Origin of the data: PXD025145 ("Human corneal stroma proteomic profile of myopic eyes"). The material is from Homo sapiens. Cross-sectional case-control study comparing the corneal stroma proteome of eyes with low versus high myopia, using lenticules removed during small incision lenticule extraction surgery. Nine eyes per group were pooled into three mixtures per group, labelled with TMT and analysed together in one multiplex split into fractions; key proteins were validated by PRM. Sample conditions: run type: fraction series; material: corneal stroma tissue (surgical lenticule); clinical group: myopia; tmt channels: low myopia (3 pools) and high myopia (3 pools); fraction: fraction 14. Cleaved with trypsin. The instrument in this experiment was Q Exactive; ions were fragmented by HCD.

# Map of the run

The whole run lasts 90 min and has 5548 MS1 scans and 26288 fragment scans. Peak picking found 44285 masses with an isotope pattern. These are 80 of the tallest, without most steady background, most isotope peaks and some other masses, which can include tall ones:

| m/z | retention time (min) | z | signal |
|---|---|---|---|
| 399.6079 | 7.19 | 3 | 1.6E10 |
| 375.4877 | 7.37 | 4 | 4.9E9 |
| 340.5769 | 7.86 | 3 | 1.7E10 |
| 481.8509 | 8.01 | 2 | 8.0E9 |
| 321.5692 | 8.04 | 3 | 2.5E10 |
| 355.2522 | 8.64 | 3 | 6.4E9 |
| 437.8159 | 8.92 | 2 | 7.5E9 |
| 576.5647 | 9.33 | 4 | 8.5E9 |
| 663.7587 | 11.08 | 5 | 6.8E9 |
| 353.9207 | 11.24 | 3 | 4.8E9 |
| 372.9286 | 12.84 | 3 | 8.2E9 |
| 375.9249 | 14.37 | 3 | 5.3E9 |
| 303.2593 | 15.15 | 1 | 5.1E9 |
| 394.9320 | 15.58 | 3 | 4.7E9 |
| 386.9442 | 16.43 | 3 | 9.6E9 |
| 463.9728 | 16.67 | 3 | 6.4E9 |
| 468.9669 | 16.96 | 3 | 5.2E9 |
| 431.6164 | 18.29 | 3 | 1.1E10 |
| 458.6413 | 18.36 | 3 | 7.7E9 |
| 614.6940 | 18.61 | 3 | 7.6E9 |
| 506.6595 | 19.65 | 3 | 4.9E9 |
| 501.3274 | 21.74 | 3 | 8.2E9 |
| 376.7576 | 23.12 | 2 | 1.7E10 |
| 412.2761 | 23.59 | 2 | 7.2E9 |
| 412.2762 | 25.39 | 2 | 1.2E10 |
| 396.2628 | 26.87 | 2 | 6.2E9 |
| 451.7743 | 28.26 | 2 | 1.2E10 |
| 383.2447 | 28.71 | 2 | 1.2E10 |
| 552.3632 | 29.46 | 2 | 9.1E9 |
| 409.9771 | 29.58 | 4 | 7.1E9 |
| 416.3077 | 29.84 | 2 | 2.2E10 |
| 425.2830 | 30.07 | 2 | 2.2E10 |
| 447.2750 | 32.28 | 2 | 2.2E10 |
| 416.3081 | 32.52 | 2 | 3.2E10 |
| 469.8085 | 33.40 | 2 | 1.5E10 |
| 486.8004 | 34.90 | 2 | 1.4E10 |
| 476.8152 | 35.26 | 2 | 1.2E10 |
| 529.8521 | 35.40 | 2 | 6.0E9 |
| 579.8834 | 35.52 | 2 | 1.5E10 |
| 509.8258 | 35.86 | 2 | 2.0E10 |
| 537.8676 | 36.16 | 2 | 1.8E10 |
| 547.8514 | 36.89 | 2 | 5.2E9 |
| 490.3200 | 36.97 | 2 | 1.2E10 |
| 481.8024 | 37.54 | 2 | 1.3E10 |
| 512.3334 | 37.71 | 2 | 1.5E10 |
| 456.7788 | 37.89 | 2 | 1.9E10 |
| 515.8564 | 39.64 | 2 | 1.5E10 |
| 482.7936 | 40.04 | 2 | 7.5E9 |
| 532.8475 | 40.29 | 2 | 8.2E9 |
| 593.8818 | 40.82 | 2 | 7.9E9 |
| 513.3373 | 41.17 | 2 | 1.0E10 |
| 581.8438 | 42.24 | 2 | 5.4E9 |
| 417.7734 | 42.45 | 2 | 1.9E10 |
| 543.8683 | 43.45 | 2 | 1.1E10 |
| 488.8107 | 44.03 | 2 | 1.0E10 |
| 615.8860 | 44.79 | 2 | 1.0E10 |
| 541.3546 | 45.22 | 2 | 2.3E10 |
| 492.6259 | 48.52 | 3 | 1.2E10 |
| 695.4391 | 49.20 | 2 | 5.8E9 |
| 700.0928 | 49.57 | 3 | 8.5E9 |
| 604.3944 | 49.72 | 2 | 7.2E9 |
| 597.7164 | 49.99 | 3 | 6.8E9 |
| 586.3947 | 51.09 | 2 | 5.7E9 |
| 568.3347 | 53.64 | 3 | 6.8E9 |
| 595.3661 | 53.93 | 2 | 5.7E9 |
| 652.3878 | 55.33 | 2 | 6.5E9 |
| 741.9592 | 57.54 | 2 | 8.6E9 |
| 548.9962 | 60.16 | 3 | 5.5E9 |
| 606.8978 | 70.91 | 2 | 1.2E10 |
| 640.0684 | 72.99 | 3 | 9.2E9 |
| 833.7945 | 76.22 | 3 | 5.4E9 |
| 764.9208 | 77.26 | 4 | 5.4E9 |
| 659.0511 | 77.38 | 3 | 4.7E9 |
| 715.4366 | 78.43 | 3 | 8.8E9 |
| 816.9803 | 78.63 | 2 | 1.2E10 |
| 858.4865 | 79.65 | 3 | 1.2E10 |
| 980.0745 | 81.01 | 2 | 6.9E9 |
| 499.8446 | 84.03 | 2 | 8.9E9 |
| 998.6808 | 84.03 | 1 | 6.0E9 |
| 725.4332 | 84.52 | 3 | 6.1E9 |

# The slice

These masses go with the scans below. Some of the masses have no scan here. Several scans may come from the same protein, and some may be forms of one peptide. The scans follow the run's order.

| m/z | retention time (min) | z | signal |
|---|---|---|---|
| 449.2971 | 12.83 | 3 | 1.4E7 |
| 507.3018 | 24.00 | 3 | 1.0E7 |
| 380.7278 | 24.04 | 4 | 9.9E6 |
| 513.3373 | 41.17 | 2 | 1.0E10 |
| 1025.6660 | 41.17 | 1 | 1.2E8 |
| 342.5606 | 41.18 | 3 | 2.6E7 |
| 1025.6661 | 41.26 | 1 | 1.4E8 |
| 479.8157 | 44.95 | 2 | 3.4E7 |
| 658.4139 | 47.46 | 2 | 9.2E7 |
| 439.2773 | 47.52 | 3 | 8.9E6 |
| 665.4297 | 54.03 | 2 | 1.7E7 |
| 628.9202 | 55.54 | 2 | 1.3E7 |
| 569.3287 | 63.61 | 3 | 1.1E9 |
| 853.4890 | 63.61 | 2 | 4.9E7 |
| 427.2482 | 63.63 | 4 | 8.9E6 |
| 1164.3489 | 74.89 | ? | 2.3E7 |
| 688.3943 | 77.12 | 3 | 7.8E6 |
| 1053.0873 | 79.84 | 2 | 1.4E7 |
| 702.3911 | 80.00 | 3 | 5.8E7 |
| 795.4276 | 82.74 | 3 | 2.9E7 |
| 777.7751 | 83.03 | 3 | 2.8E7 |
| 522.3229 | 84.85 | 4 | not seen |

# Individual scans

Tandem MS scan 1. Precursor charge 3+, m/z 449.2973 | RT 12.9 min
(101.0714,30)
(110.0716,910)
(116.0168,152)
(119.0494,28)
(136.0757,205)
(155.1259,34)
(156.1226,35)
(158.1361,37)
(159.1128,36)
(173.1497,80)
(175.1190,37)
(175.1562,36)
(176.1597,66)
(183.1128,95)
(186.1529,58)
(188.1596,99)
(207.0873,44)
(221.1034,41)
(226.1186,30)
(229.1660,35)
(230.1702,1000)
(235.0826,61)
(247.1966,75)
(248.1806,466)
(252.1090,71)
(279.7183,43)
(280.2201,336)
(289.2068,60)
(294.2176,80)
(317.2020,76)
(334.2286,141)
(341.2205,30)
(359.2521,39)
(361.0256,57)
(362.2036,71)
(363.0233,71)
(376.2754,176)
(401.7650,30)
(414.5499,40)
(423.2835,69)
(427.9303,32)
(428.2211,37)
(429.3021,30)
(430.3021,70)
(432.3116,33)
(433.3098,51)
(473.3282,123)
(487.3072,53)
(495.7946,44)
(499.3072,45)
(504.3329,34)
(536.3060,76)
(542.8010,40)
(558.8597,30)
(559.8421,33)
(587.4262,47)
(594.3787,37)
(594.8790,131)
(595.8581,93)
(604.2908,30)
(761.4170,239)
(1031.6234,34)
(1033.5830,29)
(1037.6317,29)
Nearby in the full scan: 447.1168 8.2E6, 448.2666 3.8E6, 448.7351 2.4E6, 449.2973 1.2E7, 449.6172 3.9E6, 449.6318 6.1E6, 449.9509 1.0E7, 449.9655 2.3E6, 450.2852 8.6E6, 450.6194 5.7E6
Candidates:
* [TMT6plex]-K[TMT6plex]GTGAPK[TMT6plex] (high)
Protein: Sarcospan (SSPN, Q14714)
Assignments: 230.1702 is whole tag, 376.2754 is y1, 473.3282 is y2, 294.2176 is b1^2, 587.4262 is b1, 359.2521 is y1-NH3, 401.7650 is b4^2

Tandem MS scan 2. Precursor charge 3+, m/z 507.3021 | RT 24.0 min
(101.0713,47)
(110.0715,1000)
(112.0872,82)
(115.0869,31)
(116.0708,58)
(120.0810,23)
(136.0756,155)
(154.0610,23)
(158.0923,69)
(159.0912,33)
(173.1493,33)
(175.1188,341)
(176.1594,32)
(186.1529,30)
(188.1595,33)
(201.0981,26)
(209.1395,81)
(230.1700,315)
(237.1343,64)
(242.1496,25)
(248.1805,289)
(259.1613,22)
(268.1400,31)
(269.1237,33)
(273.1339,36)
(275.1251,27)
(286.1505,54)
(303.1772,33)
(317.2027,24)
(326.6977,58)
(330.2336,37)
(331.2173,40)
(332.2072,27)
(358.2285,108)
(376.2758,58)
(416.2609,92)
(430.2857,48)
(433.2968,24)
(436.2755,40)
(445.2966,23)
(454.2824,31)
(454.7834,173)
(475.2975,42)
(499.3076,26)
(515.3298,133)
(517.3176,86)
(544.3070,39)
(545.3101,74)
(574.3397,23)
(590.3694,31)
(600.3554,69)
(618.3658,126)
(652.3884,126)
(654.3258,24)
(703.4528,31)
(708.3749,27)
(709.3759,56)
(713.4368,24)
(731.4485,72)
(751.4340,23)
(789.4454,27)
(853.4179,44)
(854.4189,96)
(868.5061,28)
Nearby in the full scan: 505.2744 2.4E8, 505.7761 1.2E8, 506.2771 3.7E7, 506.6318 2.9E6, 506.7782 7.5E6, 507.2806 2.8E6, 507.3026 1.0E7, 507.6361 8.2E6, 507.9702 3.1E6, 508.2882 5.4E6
Candidates:
* [TMT6plex]-TVSTLHHVLQR (very high)
Protein: Pyridoxal kinase (PDXK, O00764)
Assignments: 110.0715 is H immonium, 175.1188 is y1, 230.1700 is whole tag, 515.3298 is y4, 652.3884 is y5, 618.3658 is b4, 416.2609 is y3, 517.3176 is b3, 112.0872 is R-NH3 immonium, 209.1395 is internal-HV-CO, 731.4485 is b5, 600.3554 is b4-H2O, 158.0923 is y1-NH3, 237.1343 is internal-HV, 326.6977 is y5^2, 286.1505 is y2-NH3, 430.2857 is b2, 101.0713 is Q immonium, 331.2173 is b1, 303.1772 is y2, 590.3694 is a4, 703.4528 is a5, 868.5061 is b6, 789.4454 is y6, 275.1251 is internal-HH, 499.3076 is b3-H2O, 242.1496 is internal-LQ, 713.4368 is b5-H2O

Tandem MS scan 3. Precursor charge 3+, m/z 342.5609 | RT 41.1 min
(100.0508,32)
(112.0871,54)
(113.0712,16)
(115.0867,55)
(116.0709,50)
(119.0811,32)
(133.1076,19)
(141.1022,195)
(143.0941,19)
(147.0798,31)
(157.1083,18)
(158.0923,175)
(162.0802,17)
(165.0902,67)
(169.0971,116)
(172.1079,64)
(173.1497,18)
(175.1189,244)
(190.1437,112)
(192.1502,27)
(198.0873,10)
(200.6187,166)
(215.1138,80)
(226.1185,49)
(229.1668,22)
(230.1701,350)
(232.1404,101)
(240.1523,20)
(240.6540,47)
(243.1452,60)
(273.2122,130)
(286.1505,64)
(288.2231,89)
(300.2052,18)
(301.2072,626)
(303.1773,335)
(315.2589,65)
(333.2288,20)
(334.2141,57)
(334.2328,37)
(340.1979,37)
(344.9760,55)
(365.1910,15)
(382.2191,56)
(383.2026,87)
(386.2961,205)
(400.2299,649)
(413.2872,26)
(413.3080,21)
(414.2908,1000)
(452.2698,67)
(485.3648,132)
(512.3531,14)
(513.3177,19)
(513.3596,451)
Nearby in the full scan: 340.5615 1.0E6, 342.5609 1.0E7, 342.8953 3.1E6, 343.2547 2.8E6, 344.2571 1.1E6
Candidates:
* [TMT6plex]-ALVLPAGR (very high)
Protein: Collagen alpha-3(VI) chain (COL6A3, P12111)
Assignments: 414.2908 is b2, 400.2299 is y4, 301.2072 is b1, 513.3596 is b3, 230.1701 is whole tag, 303.1773 is y3, 175.1189 is y1, 386.2961 is a2, 141.1022 is internal-PA-CO, 158.0923 is y1-NH3, 200.6187 is y4^2, 485.3648 is a3, 273.2122 is a1, 169.0971 is internal-PA, 232.1404 is y2, 383.2026 is y4-NH3, 215.1138 is y2-NH3, 286.1505 is y3-NH3, 382.2191 is y4-H2O, 112.0871 is R-NH3 immonium, 226.1185 is internal-PAG, 513.3177 is y5, 157.1083 is y1-H2O

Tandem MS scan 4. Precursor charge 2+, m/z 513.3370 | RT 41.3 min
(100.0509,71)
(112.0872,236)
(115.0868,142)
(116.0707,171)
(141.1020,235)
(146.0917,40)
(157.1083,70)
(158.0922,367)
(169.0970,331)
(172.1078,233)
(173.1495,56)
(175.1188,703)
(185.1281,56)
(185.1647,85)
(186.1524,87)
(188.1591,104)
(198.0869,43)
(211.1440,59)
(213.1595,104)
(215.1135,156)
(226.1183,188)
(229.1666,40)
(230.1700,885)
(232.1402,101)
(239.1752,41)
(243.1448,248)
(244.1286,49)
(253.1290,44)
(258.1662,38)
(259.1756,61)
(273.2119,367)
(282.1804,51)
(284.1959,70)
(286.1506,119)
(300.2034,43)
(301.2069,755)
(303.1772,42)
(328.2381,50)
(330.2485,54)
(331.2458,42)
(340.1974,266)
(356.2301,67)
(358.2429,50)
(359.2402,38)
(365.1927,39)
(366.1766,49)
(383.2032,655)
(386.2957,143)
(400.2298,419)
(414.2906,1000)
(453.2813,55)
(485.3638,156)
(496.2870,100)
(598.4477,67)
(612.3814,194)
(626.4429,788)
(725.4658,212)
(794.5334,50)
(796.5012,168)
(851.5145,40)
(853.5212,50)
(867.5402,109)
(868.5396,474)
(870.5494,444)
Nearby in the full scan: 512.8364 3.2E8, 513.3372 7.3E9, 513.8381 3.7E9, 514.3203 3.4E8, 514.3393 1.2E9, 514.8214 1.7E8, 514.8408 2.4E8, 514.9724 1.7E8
Same neutral mass as scan 3, in a different charge state and at about the same time. Recurring here: that scan's b1, b2, y1, y2, y3 and y4.
Candidates:
* [TMT6plex]-ALVLPAGR (very high)
Protein: Collagen alpha-3(VI) chain (COL6A3, P12111)
Assignments: 414.2906 is b2, 230.1700 is whole tag, 626.4429 is b4, 301.2069 is b1, 175.1188 is y1, 383.2032 is y4-NH3, 400.2298 is y4, 158.0922 is y1-NH3, 273.2119 is a1, 169.0970 is internal-PA, 112.0872 is R-NH3 immonium, 141.1020 is internal-PA-CO, 725.4658 is y7, 612.3814 is y6, 226.1183 is internal-PAG, 215.1135 is y2-NH3, 485.3638 is a3, 386.2957 is a2, 286.1506 is y3-NH3, 213.1595 is internal-LV, 232.1402 is y2, 496.2870 is y5-NH3, 185.1647 is internal-LV-CO, 157.1083 is y1-H2O, 598.4477 is a4, 211.1440 is internal-LP, 282.1804 is internal-LPA, 794.5334 is b6, 303.1772 is y3

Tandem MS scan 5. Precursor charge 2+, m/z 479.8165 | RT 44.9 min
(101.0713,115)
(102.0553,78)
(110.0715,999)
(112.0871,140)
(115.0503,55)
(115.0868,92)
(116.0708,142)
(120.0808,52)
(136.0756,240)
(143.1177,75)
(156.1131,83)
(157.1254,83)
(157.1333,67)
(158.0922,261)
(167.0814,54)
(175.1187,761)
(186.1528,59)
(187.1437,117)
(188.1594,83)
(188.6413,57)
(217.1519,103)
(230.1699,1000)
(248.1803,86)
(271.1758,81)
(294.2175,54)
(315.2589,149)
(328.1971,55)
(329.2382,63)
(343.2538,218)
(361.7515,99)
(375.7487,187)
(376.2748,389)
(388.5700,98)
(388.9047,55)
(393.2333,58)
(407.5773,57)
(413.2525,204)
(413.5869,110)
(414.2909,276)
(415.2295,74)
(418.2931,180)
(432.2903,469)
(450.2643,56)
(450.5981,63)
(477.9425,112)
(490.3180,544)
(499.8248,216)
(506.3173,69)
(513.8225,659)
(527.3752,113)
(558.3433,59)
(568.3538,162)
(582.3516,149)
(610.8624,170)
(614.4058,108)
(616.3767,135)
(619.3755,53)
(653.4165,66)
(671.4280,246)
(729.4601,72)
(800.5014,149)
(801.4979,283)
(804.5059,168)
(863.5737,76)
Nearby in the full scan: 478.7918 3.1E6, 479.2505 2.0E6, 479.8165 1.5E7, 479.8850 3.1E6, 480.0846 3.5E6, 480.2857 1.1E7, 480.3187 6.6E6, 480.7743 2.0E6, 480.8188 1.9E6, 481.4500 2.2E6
Candidates:
* [TMT6plex]-LAISGLR (high)
Protein: Immunoglobulin lambda variable 1-47 (IGLV1-47, P01700) (or a close relative)
Assignments: 230.1699 is whole tag, 175.1187 is y1, 414.2909 is b2, 158.0922 is y1-NH3, 671.4280 is b5, 343.2538 is b1, 315.2589 is a1, 112.0871 is R-NH3 immonium, 616.3767 is y6, 527.3752 is b3, 614.4058 is b4, 271.1758 is y2-NH3, 415.2295 is y4-NH3, 653.4165 is b5-H2O, 328.1971 is y3-NH3

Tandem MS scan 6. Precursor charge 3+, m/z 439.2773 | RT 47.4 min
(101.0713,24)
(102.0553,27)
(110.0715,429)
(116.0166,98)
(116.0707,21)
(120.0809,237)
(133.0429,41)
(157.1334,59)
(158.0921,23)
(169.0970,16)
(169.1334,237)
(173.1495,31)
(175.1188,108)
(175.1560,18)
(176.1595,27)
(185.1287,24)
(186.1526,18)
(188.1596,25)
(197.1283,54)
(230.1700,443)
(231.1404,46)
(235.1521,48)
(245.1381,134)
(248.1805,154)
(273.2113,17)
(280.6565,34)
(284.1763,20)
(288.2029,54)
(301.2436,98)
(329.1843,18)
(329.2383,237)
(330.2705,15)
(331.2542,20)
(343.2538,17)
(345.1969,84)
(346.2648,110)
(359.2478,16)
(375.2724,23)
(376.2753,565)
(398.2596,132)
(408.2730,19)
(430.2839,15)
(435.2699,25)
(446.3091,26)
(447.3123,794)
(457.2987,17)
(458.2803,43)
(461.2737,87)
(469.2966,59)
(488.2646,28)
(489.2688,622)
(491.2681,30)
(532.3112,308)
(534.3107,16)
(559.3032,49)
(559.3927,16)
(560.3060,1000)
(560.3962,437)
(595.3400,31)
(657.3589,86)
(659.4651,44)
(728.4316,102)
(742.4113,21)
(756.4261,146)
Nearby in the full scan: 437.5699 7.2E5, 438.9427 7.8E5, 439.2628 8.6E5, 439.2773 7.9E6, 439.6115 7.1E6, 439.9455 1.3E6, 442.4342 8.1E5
Candidates:
* [TMT6plex]-VC[Carbamidomethyl]APVLAK[TMT6plex] (very high)
Protein: Collagen alpha-3(VI) chain (COL6A3, P12111)
Assignments: 560.3060 is b3, 447.3123 is y2, 489.2688 is b2, 376.2753 is y1, 230.1700 is whole tag, 560.3962 is y3, 532.3112 is a3, 329.2383 is b1, 169.1334 is internal-PV-CO, 756.4261 is b5, 728.4316 is a5, 301.2436 is a1, 461.2737 is a2, 657.3589 is b4, 157.1334 is internal-LA-CO, 197.1283 is internal-PV, 659.4651 is y4, 133.0429 is C(cam) immonium, 185.1287 is internal-LA, 359.2478 is y1-NH3, 169.0970 is internal-AP, 430.2839 is y2-NH3

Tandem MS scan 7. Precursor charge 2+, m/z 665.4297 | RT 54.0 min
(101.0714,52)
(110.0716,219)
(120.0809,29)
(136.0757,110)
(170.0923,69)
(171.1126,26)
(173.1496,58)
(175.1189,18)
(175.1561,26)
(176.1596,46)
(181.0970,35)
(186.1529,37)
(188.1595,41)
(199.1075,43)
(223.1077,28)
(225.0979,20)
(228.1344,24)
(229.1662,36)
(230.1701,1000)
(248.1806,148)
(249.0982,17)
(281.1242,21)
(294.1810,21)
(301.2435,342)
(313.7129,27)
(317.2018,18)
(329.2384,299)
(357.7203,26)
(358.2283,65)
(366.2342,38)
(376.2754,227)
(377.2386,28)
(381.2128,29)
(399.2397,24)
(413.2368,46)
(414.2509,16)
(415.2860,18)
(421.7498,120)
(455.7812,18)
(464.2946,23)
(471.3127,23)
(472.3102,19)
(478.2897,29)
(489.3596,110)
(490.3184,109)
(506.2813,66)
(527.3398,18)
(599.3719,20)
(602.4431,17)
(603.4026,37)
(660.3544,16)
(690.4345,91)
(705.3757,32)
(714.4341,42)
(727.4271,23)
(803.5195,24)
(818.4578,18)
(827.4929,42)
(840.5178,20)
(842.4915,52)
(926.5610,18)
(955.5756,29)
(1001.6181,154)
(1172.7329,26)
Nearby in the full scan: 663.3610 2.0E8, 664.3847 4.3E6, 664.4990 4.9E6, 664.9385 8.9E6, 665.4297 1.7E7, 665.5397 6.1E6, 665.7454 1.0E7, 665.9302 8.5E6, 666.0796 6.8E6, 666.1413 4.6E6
Candidates:
* [TMT6plex]-VPTISINK[TMT6plex] (high)
Protein: Adenylyl cyclase-associated protein 1 (CAP1, Q01518) (or a close relative)
Assignments: 230.1701 is whole tag, 301.2435 is a1, 329.2384 is b1, 376.2754 is y1, 1001.6181 is y7, 490.3184 is y2, 690.4345 is y4, 603.4026 is y3, 803.5195 is y5, 472.3102 is y2-H2O, 527.3398 is b3

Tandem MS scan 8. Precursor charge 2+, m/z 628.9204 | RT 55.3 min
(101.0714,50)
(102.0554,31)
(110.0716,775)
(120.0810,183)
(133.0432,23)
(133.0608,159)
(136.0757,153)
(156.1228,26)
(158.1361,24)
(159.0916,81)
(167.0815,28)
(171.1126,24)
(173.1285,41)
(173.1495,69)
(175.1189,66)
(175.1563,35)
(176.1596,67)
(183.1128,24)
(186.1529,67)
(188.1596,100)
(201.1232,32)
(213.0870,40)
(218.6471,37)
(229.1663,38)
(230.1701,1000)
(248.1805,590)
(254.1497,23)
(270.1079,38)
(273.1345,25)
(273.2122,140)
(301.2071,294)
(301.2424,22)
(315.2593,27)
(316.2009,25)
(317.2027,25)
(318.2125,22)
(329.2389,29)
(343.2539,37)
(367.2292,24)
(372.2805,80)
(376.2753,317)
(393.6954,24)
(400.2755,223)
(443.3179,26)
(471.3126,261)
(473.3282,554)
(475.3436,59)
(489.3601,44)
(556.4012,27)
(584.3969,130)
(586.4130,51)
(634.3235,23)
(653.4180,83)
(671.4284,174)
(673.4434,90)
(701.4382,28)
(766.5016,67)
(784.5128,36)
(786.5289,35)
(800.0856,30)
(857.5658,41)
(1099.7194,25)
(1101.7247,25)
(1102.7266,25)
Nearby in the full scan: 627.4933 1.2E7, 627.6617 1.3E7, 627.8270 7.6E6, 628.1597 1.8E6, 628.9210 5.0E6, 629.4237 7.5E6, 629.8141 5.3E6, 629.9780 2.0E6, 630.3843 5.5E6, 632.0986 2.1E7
Candidates:
* [TMT6plex]-AVAISLPK[TMT6plex] (very high)
Protein: Serpin H1 (SERPINH1, P50454)
Assignments: 230.1701 is whole tag, 473.3282 is y2, 376.2753 is y1, 301.2071 is b1, 471.3126 is b3, 400.2755 is b2, 671.4284 is b5, 273.2122 is a1, 584.3969 is b4, 673.4434 is y4, 653.4180 is b5-H2O, 372.2805 is a2, 766.5016 is b6-H2O, 586.4130 is y3, 857.5658 is y6, 784.5128 is b6, 786.5289 is y5, 556.4012 is a4, 443.3179 is a3

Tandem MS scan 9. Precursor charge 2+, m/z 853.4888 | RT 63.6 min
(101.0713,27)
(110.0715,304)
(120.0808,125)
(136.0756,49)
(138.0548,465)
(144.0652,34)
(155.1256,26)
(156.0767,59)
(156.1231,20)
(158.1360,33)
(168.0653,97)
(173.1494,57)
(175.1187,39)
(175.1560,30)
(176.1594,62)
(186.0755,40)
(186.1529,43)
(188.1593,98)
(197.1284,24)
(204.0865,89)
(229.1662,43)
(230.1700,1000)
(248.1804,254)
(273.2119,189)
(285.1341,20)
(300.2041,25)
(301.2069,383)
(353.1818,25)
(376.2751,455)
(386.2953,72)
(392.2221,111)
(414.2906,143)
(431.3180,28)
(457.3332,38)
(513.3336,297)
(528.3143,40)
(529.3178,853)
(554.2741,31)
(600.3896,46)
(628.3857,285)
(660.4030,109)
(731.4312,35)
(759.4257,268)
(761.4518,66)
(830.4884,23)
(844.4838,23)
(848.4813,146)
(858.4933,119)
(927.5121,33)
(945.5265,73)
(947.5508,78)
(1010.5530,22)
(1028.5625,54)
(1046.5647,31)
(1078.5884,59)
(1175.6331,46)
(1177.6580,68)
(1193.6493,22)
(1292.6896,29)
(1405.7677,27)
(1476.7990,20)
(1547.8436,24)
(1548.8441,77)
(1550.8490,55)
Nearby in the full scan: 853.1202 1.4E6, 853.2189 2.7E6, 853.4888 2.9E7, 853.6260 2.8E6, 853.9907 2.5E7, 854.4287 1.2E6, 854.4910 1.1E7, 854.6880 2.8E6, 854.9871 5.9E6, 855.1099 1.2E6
Candidates:
* [TMT6plex]-ALDVMVSTFHK[TMT6plex] (very high)
Protein: Protein S100-A4 (S100A4, P26447)
Assignments: 230.1700 is whole tag, 529.3178 is b3, 376.2751 is y1, 301.2069 is b1, 110.0715 is H immonium, 513.3336 is y2, 628.3857 is b4, 759.4257 is b5, 273.2119 is a1, 848.4813 is y5, 414.2906 is b2, 120.0808 is F immonium, 858.4933 is b6, 660.4030 is y3, 947.5508 is y6, 945.5265 is b7, 386.2953 is a2, 1177.6580 is y8, 761.4518 is y4, 1078.5884 is y7, 1028.5625 is b8-H2O, 1175.6331 is b9-H2O, 600.3896 is a4, 731.4312 is a5, 927.5121 is b7-H2O, 1046.5647 is b8, 1292.6896 is y9, 1405.7677 is y10, 844.4838 is precursor-H2O^2, 1193.6493 is b9, 285.1341 is internal-FH

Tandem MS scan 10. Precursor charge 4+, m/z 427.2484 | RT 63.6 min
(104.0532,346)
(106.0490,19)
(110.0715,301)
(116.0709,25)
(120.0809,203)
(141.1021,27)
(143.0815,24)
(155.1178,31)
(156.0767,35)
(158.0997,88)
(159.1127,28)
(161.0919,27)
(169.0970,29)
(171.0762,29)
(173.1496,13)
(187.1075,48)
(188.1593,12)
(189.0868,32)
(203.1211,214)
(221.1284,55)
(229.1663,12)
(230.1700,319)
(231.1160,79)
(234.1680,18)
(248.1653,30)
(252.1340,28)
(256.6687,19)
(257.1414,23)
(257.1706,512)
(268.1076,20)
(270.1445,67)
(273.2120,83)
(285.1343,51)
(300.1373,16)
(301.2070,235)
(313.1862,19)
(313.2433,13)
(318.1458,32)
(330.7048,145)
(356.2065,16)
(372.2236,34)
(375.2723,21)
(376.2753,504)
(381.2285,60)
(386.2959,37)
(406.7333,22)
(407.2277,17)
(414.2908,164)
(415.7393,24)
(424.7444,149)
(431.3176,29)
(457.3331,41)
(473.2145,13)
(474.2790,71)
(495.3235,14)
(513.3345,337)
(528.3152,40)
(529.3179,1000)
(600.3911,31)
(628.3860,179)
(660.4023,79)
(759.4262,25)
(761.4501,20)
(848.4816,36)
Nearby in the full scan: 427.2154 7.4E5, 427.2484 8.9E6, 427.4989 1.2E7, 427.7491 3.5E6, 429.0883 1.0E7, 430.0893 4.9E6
Same neutral mass as scan 9, in a different charge state and at about the same time. Recurring here: scan 9's b3, b4, b5, y1, y2, y3, y4 and y5.
Candidates:
* [TMT6plex]-ALDVMVSTFHK[TMT6plex] (very high)
Protein: Protein S100-A4 (S100A4, P26447)
Assignments: 529.3179 is b3, 257.1706 is y2^2, 376.2753 is y1, 104.0532 is M immonium, 513.3345 is y2, 230.1700 is whole tag, 110.0715 is H immonium, 301.2070 is b1, 203.1211 is internal-VM-CO, 120.0809 is F immonium, 628.3860 is b4, 414.2908 is b2, 424.7444 is y5^2, 330.7048 is y3^2, 273.2120 is a1, 231.1160 is internal-VM, 660.4023 is y3, 474.2790 is y6^2, 381.2285 is y4^2, 285.1343 is internal-FH, 187.1075 is internal-VS, 386.2959 is a2, 848.4816 is y5, 372.2236 is y4-H2O^2, 189.0868 is internal-ST, 318.1458 is internal-MVS, 600.3911 is a4, 171.0762 is internal-ST-H2O, 169.0970 is internal-VS-H2O, 159.1127 is internal-VS-CO, 161.0919 is internal-ST-CO, 759.4262 is b5, 415.7393 is y5-H2O^2, 257.1414 is internal-FH-CO, 761.4501 is y4, 300.1373 is internal-MVS-H2O, 495.3235 is y2-H2O, 473.2145 is internal-STFH

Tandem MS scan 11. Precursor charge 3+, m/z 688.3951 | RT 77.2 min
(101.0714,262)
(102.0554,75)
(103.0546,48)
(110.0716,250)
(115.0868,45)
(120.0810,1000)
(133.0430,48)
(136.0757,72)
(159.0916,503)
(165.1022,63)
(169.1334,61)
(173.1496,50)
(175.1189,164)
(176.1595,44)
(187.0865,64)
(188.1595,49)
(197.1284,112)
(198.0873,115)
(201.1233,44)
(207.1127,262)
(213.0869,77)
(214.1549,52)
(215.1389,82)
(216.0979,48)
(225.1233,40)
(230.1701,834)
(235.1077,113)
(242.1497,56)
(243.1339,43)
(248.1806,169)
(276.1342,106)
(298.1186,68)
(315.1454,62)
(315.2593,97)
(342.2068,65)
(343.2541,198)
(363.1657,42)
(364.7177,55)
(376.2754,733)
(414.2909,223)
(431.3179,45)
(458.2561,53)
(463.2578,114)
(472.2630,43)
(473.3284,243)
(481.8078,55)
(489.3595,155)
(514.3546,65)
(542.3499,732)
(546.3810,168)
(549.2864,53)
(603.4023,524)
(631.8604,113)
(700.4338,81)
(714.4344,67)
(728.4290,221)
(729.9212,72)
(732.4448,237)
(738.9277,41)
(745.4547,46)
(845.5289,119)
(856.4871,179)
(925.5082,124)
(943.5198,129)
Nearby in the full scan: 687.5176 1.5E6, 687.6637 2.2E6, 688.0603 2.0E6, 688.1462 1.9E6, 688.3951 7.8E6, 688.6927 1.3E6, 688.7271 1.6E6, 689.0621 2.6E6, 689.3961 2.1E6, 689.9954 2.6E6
Candidates:
* [TMT6plex]-IAQWQSFQLEGGLK[TMT6plex] (very high)
Protein: Alpha-2-macroglobulin (A2M, P01023)
Assignments: 120.0810 is F immonium, 230.1701 is whole tag, 376.2754 is y1, 542.3499 is b3, 603.4023 is y4, 159.0916 is W immonium, 207.1127 is internal-SF-CO, 101.0714 is Q immonium, 732.4448 is y5, 414.2909 is b2, 728.4290 is b4, 343.2541 is b1, 856.4871 is b5, 546.3810 is y3, 489.3595 is y2, 943.5198 is b6, 925.5082 is b6-H2O, 845.5289 is y6, 198.0873 is internal-QS-H2O, 235.1077 is internal-SF, 276.1342 is internal-FQ, 315.2593 is a1, 215.1389 is internal-LE-CO, 700.4338 is a4, 102.0554 is E immonium, 714.4344 is y5-H2O, 514.3546 is a3, 315.1454 is internal-QW, 242.1497 is internal-QL, 214.1549 is internal-QL-CO, 216.0979 is internal-QS, 243.1339 is internal-LE, 363.1657 is internal-QSF, 225.1233 is internal-LE-H2O

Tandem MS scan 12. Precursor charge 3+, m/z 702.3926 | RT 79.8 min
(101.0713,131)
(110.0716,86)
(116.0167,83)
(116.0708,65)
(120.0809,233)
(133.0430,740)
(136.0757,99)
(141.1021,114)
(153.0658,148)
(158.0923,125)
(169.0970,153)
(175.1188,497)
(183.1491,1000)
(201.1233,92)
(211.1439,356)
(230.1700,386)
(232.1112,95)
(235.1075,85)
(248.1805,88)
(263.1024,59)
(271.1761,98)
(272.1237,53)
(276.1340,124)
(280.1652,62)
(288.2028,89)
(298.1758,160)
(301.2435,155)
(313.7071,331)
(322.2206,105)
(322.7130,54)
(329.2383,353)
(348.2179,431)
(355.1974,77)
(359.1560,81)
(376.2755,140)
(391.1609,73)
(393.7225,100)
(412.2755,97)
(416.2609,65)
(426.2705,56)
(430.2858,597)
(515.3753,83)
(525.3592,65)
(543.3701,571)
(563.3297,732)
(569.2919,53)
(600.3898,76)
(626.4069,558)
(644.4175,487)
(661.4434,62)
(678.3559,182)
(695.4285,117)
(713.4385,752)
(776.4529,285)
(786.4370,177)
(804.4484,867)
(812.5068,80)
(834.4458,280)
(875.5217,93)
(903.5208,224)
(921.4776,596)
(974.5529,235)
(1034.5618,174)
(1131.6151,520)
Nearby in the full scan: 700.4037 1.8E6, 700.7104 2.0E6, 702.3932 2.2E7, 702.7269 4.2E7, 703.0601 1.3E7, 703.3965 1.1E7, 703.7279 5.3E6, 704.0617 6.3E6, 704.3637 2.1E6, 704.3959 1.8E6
Candidates:
* [TMT6plex]-VTLTC[Carbamidomethyl]VAPLSGVDFQLR (very high)
Protein: Alpha-1B-glycoprotein (A1BG, P04217)
Assignments: 183.1491 is internal-PL-CO, 804.4484 is b5, 133.0430 is C(cam) immonium, 563.3297 is y4, 430.2858 is b2, 921.4776 is y8, 543.3701 is b3, 626.4069 is b4-H2O, 1131.6151 is y10, 175.1188 is y1, 644.4175 is b4, 230.1700 is whole tag, 211.1439 is internal-PL, 329.2383 is b1, 776.4529 is a5, 834.4458 is y7, 974.5529 is b7, 120.0809 is F immonium, 903.5208 is b6, 678.3559 is y5, 786.4370 is b5-H2O, 1034.5618 is y9, 298.1758 is internal-PLS, 301.2435 is a1, 169.0970 is internal-AP, 101.0713 is Q immonium, 158.0923 is y1-NH3, 276.1340 is internal-FQ, 141.1021 is internal-AP-CO, 271.1761 is y2-NH3, 412.2755 is b2-H2O, 875.5217 is a6, 201.1233 is internal-LS, 288.2028 is y2, 235.1075 is internal-DF-CO, 515.3753 is a3, 359.1560 is internal-SGVD, 355.1974 is internal-PLSG, 391.1609 is internal-DFQ, 525.3592 is b3-H2O, 416.2609 is y3, 280.1652 is internal-PLS-H2O, 263.1024 is internal-DF, 272.1237 is internal-GVD, 569.2919 is internal-PLSGVD

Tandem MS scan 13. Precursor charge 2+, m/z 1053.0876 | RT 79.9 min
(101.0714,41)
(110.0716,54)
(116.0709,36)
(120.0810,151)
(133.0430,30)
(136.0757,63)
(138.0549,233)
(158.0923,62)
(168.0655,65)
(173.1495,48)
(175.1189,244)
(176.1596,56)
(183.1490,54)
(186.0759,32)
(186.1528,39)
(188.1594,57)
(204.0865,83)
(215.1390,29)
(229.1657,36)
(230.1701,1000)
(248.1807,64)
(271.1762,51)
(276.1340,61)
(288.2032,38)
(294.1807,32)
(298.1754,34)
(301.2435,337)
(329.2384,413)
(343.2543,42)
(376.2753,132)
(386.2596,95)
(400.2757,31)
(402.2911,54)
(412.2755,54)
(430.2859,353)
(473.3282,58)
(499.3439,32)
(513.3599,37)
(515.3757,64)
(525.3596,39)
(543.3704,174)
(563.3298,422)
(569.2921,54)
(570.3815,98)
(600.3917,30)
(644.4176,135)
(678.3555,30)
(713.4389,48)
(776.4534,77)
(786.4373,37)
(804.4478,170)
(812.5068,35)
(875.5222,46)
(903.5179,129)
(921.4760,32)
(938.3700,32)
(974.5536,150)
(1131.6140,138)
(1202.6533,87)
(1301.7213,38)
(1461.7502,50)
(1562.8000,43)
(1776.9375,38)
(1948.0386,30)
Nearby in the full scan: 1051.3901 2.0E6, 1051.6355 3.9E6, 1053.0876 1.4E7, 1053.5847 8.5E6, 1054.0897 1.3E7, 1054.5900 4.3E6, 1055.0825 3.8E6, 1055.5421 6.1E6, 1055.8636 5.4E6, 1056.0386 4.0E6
Same neutral mass as scan 12, in a different charge state and at about the same time. Shared peaks include that scan's b6, b7, y1, y2, y4, y5, y8 and y10.
Candidates:
* [TMT6plex]-VTLTC[Carbamidomethyl]VAPLSGVDFQLR (very high)
Protein: Alpha-1B-glycoprotein (A1BG, P04217)
Assignments: 230.1701 is whole tag, 563.3298 is y4, 329.2384 is b1, 430.2859 is b2, 301.2435 is a1, 175.1189 is y1, 543.3704 is b3, 804.4478 is b5, 120.0810 is F immonium, 974.5536 is b7, 1131.6140 is y10, 644.4176 is b4, 903.5179 is b6, 1202.6533 is y11, 776.4534 is a5, 515.3757 is a3, 158.0923 is y1-NH3, 276.1340 is internal-FQ, 402.2911 is a2, 412.2755 is b2-H2O, 569.2921 is internal-PLSGVD, 271.1762 is y2-NH3, 1461.7502 is y13, 875.5222 is a6, 1562.8000 is y14, 101.0714 is Q immonium, 525.3596 is b3-H2O, 1776.9375 is y16, 288.2032 is y2, 1301.7213 is y12, 786.4373 is b5-H2O, 298.1754 is internal-PLS, 921.4760 is y8, 678.3555 is y5, 133.0430 is C(cam) immonium, 215.1390 is internal-TL

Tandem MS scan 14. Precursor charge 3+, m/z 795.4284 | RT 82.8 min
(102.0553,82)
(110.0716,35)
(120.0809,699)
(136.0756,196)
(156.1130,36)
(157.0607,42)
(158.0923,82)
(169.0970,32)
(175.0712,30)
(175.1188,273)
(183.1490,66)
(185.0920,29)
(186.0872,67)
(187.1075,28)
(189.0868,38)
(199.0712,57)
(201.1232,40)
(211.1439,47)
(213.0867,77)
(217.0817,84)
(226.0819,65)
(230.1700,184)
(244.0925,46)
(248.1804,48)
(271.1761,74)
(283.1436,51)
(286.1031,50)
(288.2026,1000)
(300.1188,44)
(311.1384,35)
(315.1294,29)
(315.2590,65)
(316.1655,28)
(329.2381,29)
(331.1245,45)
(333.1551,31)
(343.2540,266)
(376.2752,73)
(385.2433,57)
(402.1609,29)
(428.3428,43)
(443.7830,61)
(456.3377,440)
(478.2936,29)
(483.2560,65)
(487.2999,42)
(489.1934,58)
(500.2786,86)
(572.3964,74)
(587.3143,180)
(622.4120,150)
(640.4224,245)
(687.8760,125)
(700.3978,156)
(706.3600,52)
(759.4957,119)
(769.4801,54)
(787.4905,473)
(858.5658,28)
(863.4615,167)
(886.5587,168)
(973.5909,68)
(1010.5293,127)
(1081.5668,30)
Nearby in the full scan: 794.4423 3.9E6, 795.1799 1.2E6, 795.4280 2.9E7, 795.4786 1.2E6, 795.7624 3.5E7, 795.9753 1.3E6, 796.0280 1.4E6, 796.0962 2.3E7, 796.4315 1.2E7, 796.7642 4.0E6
Candidates:
* [TMT6plex]-LLPSFVSSENAFYLSPDIR (very high)
Protein: Collagen alpha-3(VI) chain (COL6A3, P12111)
Assignments: 288.2026 is y2, 120.0809 is F immonium, 787.4905 is b5, 456.3377 is b2, 175.1188 is y1, 343.2540 is b1, 640.4224 is b4, 136.0756 is Y immonium, 230.1700 is whole tag, 587.3143 is y5, 886.5587 is b6, 863.4615 is y7, 700.3978 is y6, 622.4120 is b4-H2O, 1010.5293 is y8, 759.4957 is a5, 500.2786 is y4, 217.0817 is internal-SE, 158.0923 is y1-NH3, 102.0553 is E immonium, 213.0867 is internal-PD, 271.1761 is y2-NH3, 973.5909 is b7, 186.0872 is internal-NA, 183.1490 is internal-LP-CO, 315.2590 is a1, 483.2560 is y4-NH3, 226.0819 is internal-EN-H2O, 199.0712 is internal-SE-H2O, 769.4801 is b5-H2O, 283.1436 is internal-FY-CO, 211.1439 is internal-LP, 244.0925 is internal-EN, 331.1245 is internal-SEN, 300.1188 is internal-SPD, 428.3428 is a2, 157.0607 is internal-SS-H2O, 201.1232 is internal-LS, 189.0868 is internal-SE-CO, 311.1384 is internal-FY, 169.0970 is internal-VS-H2O, 333.1551 is internal-NAF, 1081.5668 is y9, 175.0712 is internal-SS, 185.0920 is internal-PS, 402.1609 is internal-SENA, 315.1294 is internal-ENA, 187.1075 is internal-VS, 858.5658 is a6

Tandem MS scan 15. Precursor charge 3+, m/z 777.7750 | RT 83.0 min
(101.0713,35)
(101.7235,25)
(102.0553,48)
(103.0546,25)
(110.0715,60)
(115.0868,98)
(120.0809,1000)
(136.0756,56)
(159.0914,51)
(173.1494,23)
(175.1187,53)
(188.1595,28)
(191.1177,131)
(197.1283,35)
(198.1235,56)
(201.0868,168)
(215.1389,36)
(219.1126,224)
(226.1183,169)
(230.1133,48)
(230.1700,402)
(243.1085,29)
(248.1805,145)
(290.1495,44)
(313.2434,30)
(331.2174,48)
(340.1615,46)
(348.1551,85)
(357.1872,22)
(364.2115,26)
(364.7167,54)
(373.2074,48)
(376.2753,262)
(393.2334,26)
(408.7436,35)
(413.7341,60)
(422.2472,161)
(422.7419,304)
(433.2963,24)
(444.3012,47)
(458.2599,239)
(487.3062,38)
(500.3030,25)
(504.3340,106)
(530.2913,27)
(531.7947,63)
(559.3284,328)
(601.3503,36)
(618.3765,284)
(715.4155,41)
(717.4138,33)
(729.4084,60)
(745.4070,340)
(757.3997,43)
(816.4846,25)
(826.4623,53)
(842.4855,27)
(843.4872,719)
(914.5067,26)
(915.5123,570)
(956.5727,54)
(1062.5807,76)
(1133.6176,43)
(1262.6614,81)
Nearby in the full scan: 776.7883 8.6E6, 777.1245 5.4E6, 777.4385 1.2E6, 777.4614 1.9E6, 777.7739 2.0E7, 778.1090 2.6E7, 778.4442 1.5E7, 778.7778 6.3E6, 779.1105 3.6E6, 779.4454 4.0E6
Candidates:
* [TMT6plex]-TIDWVAFAEIIPQNQK[TMT6plex] (very high)
Protein: ATP synthase peripheral stalk subunit d, mitochondrial (ATP5PD, O75947)
Assignments: 120.0809 is F immonium, 843.4872 is y5, 915.5123 is b6, 230.1700 is whole tag, 745.4070 is b4, 559.3284 is b3, 618.3765 is y3, 376.2753 is y1, 219.1126 is internal-AF, 226.1183 is internal-PQ, 201.0868 is internal-AE, 422.2472 is y5^2, 191.1177 is internal-AF-CO, 504.3340 is y2, 348.1551 is internal-FAE, 1262.6614 is b9, 1062.5807 is b7, 413.7341 is y5-NH3^2, 729.4084 is y4-NH3, 198.1235 is internal-PQ-CO, 956.5727 is y6, 826.4623 is b5-H2O, 159.0914 is W immonium, 102.0553 is E immonium, 331.2174 is b1, 444.3012 is b2, 340.1615 is internal-PQN, 290.1495 is internal-AFA, 1133.6176 is b8, 487.3062 is y2-NH3, 601.3503 is y3-NH3, 101.0713 is Q immonium, 717.4138 is a4, 243.1085 is internal-QN

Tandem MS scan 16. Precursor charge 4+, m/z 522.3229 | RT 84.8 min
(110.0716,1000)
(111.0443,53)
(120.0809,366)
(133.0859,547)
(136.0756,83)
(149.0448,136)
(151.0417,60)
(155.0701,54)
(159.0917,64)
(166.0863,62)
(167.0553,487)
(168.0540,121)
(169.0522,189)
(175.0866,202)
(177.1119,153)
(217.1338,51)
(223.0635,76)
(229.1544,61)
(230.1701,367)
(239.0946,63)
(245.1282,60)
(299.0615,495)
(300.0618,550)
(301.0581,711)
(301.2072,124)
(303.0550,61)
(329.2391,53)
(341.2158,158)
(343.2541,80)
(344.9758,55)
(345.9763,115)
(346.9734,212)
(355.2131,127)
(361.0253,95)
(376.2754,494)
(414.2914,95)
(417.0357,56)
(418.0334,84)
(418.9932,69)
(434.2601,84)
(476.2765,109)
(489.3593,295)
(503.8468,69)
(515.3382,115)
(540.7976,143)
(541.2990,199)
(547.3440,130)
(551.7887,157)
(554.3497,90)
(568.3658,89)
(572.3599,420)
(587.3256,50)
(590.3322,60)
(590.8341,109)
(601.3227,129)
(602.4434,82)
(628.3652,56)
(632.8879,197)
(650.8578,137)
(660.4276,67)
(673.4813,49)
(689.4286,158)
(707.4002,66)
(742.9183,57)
Candidates: not identified

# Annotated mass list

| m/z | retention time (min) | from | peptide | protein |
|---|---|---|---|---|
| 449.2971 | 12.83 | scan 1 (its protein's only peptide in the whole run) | [TMT6plex]-K[TMT6plex]GTGAPK[TMT6plex] | SSPN (rests on one peptide) |
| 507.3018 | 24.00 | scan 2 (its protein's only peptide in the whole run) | [TMT6plex]-TVSTLHHVLQR | PDXK (rests on one peptide) |
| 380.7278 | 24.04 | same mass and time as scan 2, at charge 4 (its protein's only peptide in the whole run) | [TMT6plex]-TVSTLHHVLQR | PDXK (rests on one peptide) |
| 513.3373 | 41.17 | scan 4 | [TMT6plex]-ALVLPAGR | COL6A3 |
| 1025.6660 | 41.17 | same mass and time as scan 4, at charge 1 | [TMT6plex]-ALVLPAGR | COL6A3 |
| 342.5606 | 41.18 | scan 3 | [TMT6plex]-ALVLPAGR | COL6A3 |
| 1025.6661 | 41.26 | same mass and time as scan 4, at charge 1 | [TMT6plex]-ALVLPAGR | COL6A3 |
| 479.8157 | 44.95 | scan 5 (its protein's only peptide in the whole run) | [TMT6plex]-LAISGLR | IGLV1-47 (or a close relative) (rests on one peptide) |
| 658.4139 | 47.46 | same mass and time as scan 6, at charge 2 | [TMT6plex]-VC[Carbamidomethyl]APVLAK[TMT6plex] | COL6A3 |
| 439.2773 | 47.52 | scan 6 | [TMT6plex]-VC[Carbamidomethyl]APVLAK[TMT6plex] | COL6A3 |
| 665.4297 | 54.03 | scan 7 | [TMT6plex]-VPTISINK[TMT6plex] | CAP1 (or a close relative) |
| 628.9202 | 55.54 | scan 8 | [TMT6plex]-AVAISLPK[TMT6plex] | SERPINH1 |
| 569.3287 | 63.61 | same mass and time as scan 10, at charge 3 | [TMT6plex]-ALDVMVSTFHK[TMT6plex] | S100A4 |
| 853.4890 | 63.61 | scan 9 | [TMT6plex]-ALDVMVSTFHK[TMT6plex] | S100A4 |
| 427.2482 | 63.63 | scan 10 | [TMT6plex]-ALDVMVSTFHK[TMT6plex] | S100A4 |
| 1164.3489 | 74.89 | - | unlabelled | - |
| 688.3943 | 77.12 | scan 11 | [TMT6plex]-IAQWQSFQLEGGLK[TMT6plex] | A2M |
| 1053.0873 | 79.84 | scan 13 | [TMT6plex]-VTLTC[Carbamidomethyl]VAPLSGVDFQLR | A1BG |
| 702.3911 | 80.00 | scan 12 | [TMT6plex]-VTLTC[Carbamidomethyl]VAPLSGVDFQLR | A1BG |
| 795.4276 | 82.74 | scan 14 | [TMT6plex]-LLPSFVSSENAFYLSPDIR | COL6A3 |
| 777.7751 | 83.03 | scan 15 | [TMT6plex]-TIDWVAFAEIIPQNQK[TMT6plex] | ATP5PD |
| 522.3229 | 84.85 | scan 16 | unlabelled | - |

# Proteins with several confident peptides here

- Scans 3, 4, 6 and 14: 3 peptides of Collagen alpha-3(VI) chain (COL6A3, P12111). These scans cover residues 2565-2572, 2815-2833 and 3161-3168 of its 3177 residues.